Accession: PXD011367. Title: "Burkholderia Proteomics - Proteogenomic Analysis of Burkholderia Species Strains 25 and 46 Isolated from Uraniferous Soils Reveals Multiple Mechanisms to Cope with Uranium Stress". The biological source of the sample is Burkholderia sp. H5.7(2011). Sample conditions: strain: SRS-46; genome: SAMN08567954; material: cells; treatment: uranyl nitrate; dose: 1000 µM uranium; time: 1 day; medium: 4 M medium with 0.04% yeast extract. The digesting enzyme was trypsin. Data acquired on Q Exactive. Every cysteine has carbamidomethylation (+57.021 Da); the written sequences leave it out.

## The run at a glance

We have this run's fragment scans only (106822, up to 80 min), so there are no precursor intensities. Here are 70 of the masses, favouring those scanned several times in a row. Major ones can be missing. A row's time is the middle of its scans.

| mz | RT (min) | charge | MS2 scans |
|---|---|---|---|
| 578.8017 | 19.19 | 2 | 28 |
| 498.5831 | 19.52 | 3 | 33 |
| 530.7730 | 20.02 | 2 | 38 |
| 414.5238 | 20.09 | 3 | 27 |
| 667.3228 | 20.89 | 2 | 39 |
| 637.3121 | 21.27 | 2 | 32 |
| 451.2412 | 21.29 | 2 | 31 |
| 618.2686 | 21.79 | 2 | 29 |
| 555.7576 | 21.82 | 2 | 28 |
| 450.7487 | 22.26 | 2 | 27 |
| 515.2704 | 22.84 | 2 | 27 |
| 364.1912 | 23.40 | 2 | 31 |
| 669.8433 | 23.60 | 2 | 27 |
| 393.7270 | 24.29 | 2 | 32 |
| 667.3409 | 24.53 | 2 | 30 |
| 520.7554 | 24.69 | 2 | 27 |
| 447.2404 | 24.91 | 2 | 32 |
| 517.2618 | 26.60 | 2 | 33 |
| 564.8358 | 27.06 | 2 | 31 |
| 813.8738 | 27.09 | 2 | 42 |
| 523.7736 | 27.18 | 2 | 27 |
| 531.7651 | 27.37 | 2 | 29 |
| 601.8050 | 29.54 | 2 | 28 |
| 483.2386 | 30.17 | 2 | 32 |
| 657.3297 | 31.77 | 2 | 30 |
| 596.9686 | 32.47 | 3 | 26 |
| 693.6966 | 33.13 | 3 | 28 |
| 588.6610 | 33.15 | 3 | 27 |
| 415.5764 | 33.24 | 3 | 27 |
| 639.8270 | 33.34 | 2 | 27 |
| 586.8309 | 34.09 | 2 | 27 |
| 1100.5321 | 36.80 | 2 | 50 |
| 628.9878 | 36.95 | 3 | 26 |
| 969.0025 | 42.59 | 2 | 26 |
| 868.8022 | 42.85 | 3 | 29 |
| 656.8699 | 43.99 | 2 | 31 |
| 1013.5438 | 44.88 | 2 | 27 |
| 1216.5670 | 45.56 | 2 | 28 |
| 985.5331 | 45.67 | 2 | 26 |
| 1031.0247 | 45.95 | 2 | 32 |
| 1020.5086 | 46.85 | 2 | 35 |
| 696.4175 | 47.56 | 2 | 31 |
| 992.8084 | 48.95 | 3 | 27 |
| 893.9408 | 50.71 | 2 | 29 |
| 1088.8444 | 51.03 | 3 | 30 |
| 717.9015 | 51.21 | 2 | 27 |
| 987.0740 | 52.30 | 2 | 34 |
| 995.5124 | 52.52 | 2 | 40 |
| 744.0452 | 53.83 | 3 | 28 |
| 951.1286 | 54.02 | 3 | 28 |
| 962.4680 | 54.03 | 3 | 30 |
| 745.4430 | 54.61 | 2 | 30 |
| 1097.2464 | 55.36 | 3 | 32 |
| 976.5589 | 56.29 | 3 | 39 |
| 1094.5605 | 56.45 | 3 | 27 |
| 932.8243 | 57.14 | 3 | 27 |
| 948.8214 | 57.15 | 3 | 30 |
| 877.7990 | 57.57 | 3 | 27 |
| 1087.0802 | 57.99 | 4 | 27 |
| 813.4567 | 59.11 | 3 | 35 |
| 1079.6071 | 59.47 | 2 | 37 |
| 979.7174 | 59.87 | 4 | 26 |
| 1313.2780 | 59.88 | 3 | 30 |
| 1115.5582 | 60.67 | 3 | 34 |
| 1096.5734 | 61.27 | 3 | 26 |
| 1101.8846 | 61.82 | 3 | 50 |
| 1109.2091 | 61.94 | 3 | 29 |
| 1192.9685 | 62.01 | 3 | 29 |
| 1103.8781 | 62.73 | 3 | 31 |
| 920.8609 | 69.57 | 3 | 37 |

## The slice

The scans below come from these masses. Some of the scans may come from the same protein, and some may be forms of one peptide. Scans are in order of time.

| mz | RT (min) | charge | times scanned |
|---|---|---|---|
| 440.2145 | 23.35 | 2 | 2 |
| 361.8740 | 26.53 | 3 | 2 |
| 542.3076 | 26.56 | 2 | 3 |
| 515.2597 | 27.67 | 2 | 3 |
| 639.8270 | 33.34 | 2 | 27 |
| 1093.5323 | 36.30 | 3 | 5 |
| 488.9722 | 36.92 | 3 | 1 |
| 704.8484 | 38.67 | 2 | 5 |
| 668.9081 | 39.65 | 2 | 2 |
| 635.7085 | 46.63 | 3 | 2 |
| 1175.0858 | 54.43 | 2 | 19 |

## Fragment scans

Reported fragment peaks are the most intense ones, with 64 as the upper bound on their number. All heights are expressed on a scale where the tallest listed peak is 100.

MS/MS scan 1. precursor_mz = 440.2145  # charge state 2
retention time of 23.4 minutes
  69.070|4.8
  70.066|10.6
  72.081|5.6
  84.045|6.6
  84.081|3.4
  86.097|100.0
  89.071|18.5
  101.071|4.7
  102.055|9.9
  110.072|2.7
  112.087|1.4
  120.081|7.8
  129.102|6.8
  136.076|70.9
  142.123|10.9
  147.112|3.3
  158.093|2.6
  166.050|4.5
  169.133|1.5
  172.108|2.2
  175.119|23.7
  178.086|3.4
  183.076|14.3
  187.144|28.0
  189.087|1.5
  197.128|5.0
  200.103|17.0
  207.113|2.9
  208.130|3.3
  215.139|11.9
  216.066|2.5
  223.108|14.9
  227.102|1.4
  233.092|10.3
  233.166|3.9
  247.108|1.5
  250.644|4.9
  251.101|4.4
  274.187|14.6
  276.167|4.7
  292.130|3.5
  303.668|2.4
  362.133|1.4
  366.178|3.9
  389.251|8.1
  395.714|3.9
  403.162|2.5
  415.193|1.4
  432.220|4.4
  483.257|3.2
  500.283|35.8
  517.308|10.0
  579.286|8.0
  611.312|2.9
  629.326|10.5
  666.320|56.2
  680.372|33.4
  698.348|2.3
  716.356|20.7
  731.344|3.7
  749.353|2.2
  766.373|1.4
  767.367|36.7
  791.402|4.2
Candidate sequences: {"YSEPEVR": "99%"}
From: 3-isopropylmalate dehydrogenase (leuB, A0A1R1JJ01, Burkholderia ubonensis)
Fragment assignments:
  136.076 immonium Y
  500.283 y4
  175.119 y1
  716.356 y6
  223.108 a2
  274.187 y2
  70.066 immonium P
  629.326 y5
  233.092 b2-H2O
  102.055 immonium E
  84.045 immonium E-H2O
  72.081 immonium V
  250.644 y4(2+)
  251.101 b2
  483.257 y4-NH3
  611.312 y5-H2O
  158.093 y1-NH3
  698.348 y6-H2O
  362.133 b3-H2O
  112.087 immonium R-NH3
Probably co-isolated: ITSFQER/2 at m/z 440.73, with b2 215.139, y3 432.220, y4 579.286, y5 666.320, y6 767.367

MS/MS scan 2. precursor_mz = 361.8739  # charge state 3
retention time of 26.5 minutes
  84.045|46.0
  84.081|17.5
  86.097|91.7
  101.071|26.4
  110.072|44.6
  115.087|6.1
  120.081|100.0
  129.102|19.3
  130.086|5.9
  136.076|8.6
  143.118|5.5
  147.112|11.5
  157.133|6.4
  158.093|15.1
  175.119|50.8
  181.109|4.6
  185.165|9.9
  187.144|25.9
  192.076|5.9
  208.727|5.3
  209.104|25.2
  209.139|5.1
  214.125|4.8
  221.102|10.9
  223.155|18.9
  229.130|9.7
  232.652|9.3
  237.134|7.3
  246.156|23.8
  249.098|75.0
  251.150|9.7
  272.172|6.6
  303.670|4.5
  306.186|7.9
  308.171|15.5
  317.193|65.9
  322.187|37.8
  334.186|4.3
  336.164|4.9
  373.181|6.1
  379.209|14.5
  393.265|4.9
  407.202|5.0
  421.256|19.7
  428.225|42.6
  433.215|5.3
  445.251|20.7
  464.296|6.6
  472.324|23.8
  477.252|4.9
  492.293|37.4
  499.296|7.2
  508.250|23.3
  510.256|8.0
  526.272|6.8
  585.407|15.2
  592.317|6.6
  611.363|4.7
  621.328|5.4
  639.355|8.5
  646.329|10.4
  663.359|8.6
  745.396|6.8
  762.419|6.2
Candidate sequences: {"IAHVAFQAAR": "99%"}
From: 3-isopropylmalate dehydrogenase (leuB, A0A1R1JJ01, Burkholderia ubonensis)
Fragment assignments:
  120.081 immonium F
  86.097 immonium L/I
  317.193 y3
  175.119 y1
  84.045 immonium Q-NH3
  110.072 immonium H
  428.225 y4-NH3
  322.187 b3
  492.293 b5
  101.071 immonium Q
  209.104 internal-AH
  246.156 y2
  445.251 y4
  421.256 b4
  308.171 internal-AHV
  158.093 y1-NH3
  379.209 internal-AHVA
  646.329 y6-NH3
  229.130 y2-NH3
  663.359 y6
  639.355 b6
  237.134 internal-HV
  745.396 y7-NH3
  592.317 y5
  464.296 a5
  157.133 a2
  762.419 y7
  209.139 internal-HV-CO
  477.252 y9-NH3(2+)
  611.363 a6
  181.109 internal-AH-CO

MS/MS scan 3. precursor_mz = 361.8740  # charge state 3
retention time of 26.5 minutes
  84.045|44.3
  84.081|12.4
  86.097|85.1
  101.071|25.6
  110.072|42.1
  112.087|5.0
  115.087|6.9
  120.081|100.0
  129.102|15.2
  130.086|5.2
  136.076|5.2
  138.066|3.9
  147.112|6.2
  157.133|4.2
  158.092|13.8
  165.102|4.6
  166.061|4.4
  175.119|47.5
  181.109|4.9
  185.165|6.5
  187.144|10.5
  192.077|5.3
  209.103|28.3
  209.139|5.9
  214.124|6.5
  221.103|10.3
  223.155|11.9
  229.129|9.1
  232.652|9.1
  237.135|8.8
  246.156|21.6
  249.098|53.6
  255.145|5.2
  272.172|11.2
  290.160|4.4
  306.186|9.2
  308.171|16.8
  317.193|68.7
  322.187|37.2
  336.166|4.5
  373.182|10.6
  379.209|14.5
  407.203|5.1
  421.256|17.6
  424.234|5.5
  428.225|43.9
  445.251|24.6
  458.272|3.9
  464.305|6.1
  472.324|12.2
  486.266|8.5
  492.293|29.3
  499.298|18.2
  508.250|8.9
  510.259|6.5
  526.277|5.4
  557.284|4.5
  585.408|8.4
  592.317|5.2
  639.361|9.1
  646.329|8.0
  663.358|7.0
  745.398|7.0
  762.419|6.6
The same precursor as scan 2 and at about the same time. Shared peaks include that scan's b6, y1, y2, y3, y4, y5, y6 and y7.
Candidate sequences: {"IAHVAFQAAR": "99%"}
From: 3-isopropylmalate dehydrogenase (leuB, A0A1R1JJ01, Burkholderia ubonensis)
Fragment assignments:
  120.081 immonium F
  86.097 immonium L/I
  317.193 y3
  175.119 y1
  84.045 immonium Q-NH3
  428.225 y4-NH3
  110.072 immonium H
  322.187 b3
  492.293 b5
  209.103 internal-AH
  101.071 immonium Q
  445.251 y4
  246.156 y2
  421.256 b4
  308.171 internal-AHV
  379.209 internal-AHVA
  158.092 y1-NH3
  229.129 y2-NH3
  639.361 b6
  237.135 internal-HV
  646.329 y6-NH3
  745.398 y7-NH3
  663.358 y6
  762.419 y7
  209.139 internal-HV-CO
  592.317 y5
  112.087 immonium R-NH3
  181.109 internal-AH-CO
  157.133 a2

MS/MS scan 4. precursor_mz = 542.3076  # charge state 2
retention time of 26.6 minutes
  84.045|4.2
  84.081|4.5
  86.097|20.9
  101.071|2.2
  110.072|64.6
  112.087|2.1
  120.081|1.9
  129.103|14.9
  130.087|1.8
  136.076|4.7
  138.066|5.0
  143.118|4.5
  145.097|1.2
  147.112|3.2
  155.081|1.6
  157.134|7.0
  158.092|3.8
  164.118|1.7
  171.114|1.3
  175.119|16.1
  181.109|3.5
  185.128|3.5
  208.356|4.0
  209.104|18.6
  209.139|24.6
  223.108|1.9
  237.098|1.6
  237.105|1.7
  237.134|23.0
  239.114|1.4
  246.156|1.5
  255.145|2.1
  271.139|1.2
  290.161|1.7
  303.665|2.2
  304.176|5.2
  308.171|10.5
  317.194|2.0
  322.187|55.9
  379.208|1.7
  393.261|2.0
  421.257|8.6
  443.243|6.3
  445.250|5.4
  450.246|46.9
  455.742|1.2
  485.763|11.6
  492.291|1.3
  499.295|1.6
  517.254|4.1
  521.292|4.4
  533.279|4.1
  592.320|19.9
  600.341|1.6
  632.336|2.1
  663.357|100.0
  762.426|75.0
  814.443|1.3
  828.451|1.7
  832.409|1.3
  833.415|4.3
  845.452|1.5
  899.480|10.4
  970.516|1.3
Same neutral mass as scan 3, in a different charge state and at about the same time. Recurring here: scan 3's b5, y1, y2, y3, y4, y5, y6 and y7.
Candidate sequences: {"IAHVAFQAAR": "99%"}
From: 3-isopropylmalate dehydrogenase (leuB, A0A1R1JJ01, Burkholderia ubonensis)
Fragment assignments:
  663.357 y6
  762.426 y7
  110.072 immonium H
  322.187 b3
  450.246 y8(2+)
  209.139 internal-HV-CO
  237.134 internal-HV
  86.097 immonium L/I
  592.320 y5
  209.104 internal-AH
  175.119 y1
  485.763 y9(2+)
  308.171 internal-AHV
  899.480 y8
  421.257 b4
  157.134 a2
  445.250 y4
  304.176 b3-H2O
  143.118 internal-VA-CO
  84.045 immonium Q-NH3
  158.092 y1-NH3
  185.128 b2
  181.109 internal-AH-CO
  101.071 immonium Q
  112.087 immonium R-NH3
  317.194 y3
  393.261 a4
  120.081 immonium F
  379.208 internal-AHVA
  246.156 y2
  171.114 internal-VA
  492.291 b5
  970.516 y9
  271.139 internal-QAA

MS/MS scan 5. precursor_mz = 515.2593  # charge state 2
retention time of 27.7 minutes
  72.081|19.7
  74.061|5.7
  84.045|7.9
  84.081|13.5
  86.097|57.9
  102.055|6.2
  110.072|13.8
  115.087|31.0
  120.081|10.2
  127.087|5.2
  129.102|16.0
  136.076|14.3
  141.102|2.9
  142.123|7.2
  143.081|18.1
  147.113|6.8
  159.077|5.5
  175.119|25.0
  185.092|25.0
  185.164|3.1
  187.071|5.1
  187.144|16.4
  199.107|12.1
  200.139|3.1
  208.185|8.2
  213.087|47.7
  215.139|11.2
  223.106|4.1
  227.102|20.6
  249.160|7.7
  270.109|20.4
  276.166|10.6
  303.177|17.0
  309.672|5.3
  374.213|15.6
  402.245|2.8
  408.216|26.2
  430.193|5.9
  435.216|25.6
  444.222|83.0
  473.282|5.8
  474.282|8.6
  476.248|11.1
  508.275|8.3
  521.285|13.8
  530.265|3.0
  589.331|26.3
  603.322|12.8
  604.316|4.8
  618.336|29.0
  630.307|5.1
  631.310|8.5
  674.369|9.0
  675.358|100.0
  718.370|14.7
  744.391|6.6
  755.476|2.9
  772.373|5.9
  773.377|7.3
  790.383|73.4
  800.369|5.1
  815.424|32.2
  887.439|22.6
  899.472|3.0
Candidate sequences: {"AAPDGPFAGAR": "99%"}
From: 3-isopropylmalate dehydrogenase (leuB, A0A1R1JJ01, Burkholderia ubonensis)
Fragment assignments:
  675.358 y7
  444.222 y9(2+)
  790.383 y8
  213.087 internal-PD
  115.087 a2
  618.336 y6
  435.216 y9-H2O(2+)
  185.092 internal-PD-CO
  175.119 y1
  887.439 y9
  270.109 internal-PDG
  143.081 b2
  303.177 y3
  374.213 y4
  521.285 y5
  120.081 immonium F
  772.373 y8-H2O
  309.672 y6(2+)

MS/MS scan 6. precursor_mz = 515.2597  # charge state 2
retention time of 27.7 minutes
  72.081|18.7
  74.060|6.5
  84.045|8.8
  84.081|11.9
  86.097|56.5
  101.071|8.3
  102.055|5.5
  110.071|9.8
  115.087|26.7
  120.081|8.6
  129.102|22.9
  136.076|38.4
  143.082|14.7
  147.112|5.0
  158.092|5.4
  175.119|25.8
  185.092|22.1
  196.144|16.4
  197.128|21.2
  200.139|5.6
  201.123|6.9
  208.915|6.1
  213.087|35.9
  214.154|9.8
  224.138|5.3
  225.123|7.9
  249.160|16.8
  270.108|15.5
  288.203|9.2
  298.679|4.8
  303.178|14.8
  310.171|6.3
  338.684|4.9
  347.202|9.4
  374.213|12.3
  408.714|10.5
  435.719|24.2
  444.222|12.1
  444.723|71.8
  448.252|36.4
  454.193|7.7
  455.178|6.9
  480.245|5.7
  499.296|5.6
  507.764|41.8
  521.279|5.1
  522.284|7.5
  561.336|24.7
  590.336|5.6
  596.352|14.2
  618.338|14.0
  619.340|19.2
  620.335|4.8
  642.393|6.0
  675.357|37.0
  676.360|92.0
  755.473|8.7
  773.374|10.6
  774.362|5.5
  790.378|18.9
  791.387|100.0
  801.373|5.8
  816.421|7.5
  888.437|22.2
The same precursor as scan 5 and at about the same time. Shared peaks include scan 5's y1, y3, y4, y5, y6, y7, y8 and y9(2+).
Candidate sequences: {"AAPDGPFAGAR": "99%"}
From: 3-isopropylmalate dehydrogenase (leuB, A0A1R1JJ01, Burkholderia ubonensis)
Fragment assignments:
  675.357 y7
  115.087 a2
  175.119 y1
  790.378 y8
  303.178 y3
  143.082 b2
  618.338 y6
  374.213 y4
  444.222 y9(2+)
  120.081 immonium F
  158.092 y1-NH3
  521.279 y5

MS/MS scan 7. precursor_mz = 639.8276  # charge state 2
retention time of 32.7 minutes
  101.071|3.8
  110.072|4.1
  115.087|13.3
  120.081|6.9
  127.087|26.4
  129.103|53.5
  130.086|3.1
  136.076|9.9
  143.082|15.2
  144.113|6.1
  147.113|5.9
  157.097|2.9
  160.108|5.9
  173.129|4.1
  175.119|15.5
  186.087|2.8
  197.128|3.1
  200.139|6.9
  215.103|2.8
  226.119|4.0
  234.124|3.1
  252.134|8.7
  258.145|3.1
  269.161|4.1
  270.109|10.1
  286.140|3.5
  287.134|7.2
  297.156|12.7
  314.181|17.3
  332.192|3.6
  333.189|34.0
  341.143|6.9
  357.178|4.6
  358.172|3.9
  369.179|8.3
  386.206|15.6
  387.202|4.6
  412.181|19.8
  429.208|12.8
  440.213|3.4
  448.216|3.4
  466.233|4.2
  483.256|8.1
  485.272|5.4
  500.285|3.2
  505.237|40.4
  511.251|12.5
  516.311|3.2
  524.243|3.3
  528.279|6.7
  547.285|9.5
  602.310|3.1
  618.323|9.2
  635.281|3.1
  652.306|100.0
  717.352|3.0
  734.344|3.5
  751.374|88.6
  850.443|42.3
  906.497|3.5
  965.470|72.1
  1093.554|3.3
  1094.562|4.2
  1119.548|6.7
Candidate sequences: no reliable match

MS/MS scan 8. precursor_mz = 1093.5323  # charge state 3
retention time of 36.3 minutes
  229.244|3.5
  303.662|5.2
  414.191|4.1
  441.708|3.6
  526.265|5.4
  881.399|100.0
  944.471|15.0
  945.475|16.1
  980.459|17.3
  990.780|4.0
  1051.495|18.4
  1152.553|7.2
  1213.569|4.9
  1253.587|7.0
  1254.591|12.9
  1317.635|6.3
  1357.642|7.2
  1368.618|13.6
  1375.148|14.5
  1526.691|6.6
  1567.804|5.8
Candidate sequences: unidentified

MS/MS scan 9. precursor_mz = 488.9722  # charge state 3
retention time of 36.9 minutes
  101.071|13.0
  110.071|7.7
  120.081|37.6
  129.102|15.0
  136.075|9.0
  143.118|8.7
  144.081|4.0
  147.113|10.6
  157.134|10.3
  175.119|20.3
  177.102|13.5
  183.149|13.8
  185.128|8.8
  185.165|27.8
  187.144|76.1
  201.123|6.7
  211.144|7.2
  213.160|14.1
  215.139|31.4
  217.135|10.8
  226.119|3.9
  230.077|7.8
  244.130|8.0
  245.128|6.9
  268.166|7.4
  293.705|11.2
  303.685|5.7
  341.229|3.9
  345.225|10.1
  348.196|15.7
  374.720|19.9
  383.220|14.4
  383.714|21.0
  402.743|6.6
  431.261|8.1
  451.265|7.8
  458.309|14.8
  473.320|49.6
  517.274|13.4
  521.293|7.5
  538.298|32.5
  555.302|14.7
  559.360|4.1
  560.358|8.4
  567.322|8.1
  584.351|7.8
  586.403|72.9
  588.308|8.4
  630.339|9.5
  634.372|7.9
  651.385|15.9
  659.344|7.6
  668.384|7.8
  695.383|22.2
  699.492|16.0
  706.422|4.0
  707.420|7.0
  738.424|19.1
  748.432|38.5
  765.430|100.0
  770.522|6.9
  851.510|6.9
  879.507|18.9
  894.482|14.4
Candidate sequences: {"ALRPEQAILGLRK": "99%"}
From: 3-isopropylmalate dehydrogenase (leuB, A0A1R1JJ01, Burkholderia ubonensis)
Fragment assignments:
  586.403 y5
  473.320 y4
  695.383 b6
  383.714 b7(2+)
  879.507 b8
  699.492 y6
  651.385 b12-NH3(2+)
  348.196 b6(2+)
  129.102 y1-H2O
  101.071 immonium Q
  293.705 y5(2+)
  147.113 y1
  157.134 a2
  185.128 b2
  567.322 b5
  770.522 y7
  851.510 a8
  341.229 b3

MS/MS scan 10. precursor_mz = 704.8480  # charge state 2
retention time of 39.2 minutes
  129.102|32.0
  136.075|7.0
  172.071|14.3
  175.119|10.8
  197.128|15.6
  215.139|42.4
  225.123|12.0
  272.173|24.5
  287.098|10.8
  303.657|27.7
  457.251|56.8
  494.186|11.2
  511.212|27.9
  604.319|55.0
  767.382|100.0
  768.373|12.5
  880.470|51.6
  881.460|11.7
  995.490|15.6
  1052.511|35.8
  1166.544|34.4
Candidate sequences: {"ELNGDIYFGQPR": "99%"}
From: 3-isopropylmalate dehydrogenase (leuB, A0A1R1JJ01, Burkholderia ubonensis)
Fragment assignments:
  767.382 y6
  457.251 y4
  604.319 y5
  880.470 y7
  215.139 a2
  1052.511 y9
  1166.544 y10
  511.212 b5-H2O
  272.173 y2
  995.490 y8
  172.071 internal-NG
  225.123 b2-H2O
  175.119 y1
  287.098 internal-NGD
  136.075 immonium Y

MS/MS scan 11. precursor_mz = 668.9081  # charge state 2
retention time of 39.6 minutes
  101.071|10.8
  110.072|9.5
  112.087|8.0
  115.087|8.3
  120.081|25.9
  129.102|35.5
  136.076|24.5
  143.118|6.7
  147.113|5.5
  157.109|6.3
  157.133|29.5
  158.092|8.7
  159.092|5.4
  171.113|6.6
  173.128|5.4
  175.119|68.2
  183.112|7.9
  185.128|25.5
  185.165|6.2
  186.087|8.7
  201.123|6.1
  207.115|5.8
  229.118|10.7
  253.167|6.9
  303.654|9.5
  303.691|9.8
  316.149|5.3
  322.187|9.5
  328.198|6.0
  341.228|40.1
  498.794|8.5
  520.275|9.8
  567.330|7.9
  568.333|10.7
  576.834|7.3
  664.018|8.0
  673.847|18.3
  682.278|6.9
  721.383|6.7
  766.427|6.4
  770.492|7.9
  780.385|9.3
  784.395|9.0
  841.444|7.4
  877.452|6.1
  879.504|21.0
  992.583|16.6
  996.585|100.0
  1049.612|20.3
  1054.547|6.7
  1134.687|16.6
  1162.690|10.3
Relative to scan 9, the neutral mass is about 128.09 Da lighter. The peaks in common include scan 9's b2, b3, b5 and b8.
Candidate sequences: {"ALRPEQAILGLR": "99%"}
From: 3-isopropylmalate dehydrogenase (leuB, A0A1R1JJ01, Burkholderia ubonensis)
Fragment assignments:
  996.585 y9
  175.119 y1
  341.228 b3
  157.133 a2
  185.128 b2
  879.504 b8
  1049.612 b10
  992.583 b9
  1134.687 y10-H2O
  101.071 immonium Q
  568.333 y10-NH3(2+)
  1162.690 b11
  158.092 y1-NH3
  498.794 y9(2+)
  112.087 immonium R-NH3
  770.492 y7
  567.330 b5
  143.118 internal-LG-CO
  171.113 internal-LG
  766.427 b7
  157.109 y1-H2O
  328.198 y3-NH3

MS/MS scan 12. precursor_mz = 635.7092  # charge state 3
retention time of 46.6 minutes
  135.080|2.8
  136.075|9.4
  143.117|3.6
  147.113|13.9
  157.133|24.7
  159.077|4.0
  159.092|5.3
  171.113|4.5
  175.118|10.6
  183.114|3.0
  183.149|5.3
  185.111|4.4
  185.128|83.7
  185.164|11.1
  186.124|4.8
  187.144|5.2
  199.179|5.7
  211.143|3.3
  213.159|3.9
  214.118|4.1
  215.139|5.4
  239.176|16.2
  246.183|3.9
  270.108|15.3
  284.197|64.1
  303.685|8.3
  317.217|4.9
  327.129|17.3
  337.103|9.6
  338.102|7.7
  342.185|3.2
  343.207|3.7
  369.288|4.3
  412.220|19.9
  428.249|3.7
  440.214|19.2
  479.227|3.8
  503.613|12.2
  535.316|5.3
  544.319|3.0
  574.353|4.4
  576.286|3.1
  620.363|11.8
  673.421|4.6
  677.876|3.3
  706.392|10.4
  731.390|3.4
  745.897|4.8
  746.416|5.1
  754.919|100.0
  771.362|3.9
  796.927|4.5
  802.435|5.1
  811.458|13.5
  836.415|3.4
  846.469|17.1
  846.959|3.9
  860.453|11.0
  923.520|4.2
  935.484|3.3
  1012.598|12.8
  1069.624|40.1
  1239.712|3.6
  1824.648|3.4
Candidate sequences: {"IAVLPGDGIGPEIVKEAVK": "99%"}
From: 3-isopropylmalate dehydrogenase (leuB, A0A1R1JJ01, Burkholderia ubonensis)
Fragment assignments:
  754.919 y15(2+)
  185.128 b2
  284.197 b3
  1069.624 y10
  157.133 a2
  440.214 internal-PGDGI
  327.129 internal-PGDG
  270.108 internal-PGD
  147.113 y1
  811.458 y16(2+)
  1012.598 y9
  620.363 y12(2+)
  185.164 internal-VL-CO
  706.392 y14(2+)
  183.149 internal-LP-CO
  535.316 y10(2+)
  746.416 y15-NH3(2+)
  317.217 y3
  673.421 y6
  171.113 internal-AV
  574.353 y5
  213.159 internal-VL
  246.183 y2
  428.249 y4-H2O
  143.117 internal-AV-CO
  1239.712 y12
  677.876 y13(2+)
  211.143 internal-LP

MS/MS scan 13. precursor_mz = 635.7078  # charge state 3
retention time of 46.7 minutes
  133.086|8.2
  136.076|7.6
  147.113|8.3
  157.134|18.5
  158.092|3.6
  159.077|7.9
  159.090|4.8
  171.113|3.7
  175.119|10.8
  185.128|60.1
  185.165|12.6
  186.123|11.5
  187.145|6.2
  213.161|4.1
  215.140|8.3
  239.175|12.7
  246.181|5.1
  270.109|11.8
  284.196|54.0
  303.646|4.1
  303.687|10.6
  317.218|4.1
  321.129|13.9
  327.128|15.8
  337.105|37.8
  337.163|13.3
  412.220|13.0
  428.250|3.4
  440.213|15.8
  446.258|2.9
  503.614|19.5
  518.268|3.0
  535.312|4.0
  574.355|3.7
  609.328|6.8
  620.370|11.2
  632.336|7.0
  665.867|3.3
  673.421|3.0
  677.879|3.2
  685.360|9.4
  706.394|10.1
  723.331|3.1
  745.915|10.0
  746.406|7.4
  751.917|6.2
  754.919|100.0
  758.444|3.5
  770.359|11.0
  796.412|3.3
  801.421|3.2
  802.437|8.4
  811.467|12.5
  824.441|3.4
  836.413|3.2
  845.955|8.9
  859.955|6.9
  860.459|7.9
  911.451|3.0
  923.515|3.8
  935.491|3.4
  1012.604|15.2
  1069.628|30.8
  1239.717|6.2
Same precursor as scan 12 and at about the same time. Shared peaks include scan 12's y10, y10(2+), y12, y12(2+), y13(2+), y14(2+), y15(2+) and y16(2+).
Candidate sequences: {"IAVLPGDGIGPEIVKEAVK": "99%"}
From: 3-isopropylmalate dehydrogenase (leuB, A0A1R1JJ01, Burkholderia ubonensis)
Fragment assignments:
  754.919 y15(2+)
  185.128 b2
  284.196 b3
  1069.628 y10
  157.134 a2
  440.213 internal-PGDGI
  327.128 internal-PGDG
  1012.604 y9
  185.165 internal-VL-CO
  811.467 y16(2+)
  270.109 internal-PGD
  620.370 y12(2+)
  706.394 y14(2+)
  745.915 y15-H2O(2+)
  147.113 y1
  746.406 y15-NH3(2+)
  1239.717 y12
  246.181 y2
  213.161 internal-VL
  317.218 y3
  535.312 y10(2+)
  171.113 internal-AV
  574.355 y5
  428.250 y4-H2O
  677.879 y13(2+)
  673.421 y6
  446.258 y4

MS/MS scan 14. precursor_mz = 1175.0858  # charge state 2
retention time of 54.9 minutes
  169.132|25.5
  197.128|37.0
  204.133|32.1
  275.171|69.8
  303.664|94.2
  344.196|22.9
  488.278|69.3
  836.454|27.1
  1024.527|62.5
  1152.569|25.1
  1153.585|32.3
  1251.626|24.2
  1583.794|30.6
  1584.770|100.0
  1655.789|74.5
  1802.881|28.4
Candidate sequences: {"MWKVYQSTVAELFLDQFGGK with an M+2 precursor": "70%", "SGRLWYFADVPFSYIGPTDR with an M+2 precursor": "5%", "none of these": "25%"}
From: MarR family transcriptional regulator (WS90_08695, A0A118KKP5, Burkholderia cepacia), if the peptide is right
Fragment assignments (first sequence):
  1024.527 y9
  1153.585 y10
  204.133 y2
  1583.794 b13
  1802.881 y16

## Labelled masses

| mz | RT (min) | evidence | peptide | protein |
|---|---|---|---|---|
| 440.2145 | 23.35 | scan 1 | YSEPEVR | leuB |
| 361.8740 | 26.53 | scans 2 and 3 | IAHVAFQAAR | leuB |
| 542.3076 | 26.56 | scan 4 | IAHVAFQAAR | leuB |
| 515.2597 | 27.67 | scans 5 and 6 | AAPDGPFAGAR | leuB |
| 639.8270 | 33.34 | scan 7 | unassigned | - |
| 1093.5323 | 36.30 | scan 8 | unassigned | - |
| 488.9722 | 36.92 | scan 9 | ALRPEQAILGLRK | leuB |
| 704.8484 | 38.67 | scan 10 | ELNGDIYFGQPR | leuB |
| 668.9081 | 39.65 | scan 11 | ALRPEQAILGLR | leuB |
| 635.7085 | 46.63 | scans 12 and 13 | IAVLPGDGIGPEIVKEAVK | leuB |
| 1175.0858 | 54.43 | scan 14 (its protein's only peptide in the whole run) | MWKVYQSTVAELFLDQFGGK with an M+2 precursor (uncertain) | MarR family transcriptional regulator (A0A118KKP5), if the peptide is right (rests on one peptide) |

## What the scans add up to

- Scans 1, 2, 3, 4, 5, 6, 9, 10, 11, 12 and 13: 7 peptides of 3-isopropylmalate dehydrogenase (leuB, A0A1R1JJ01, Burkholderia ubonensis). These scans cover residues 3-21, 79-91, 129-140, 144-154, 162-168 and 170-179 of its 357 residues.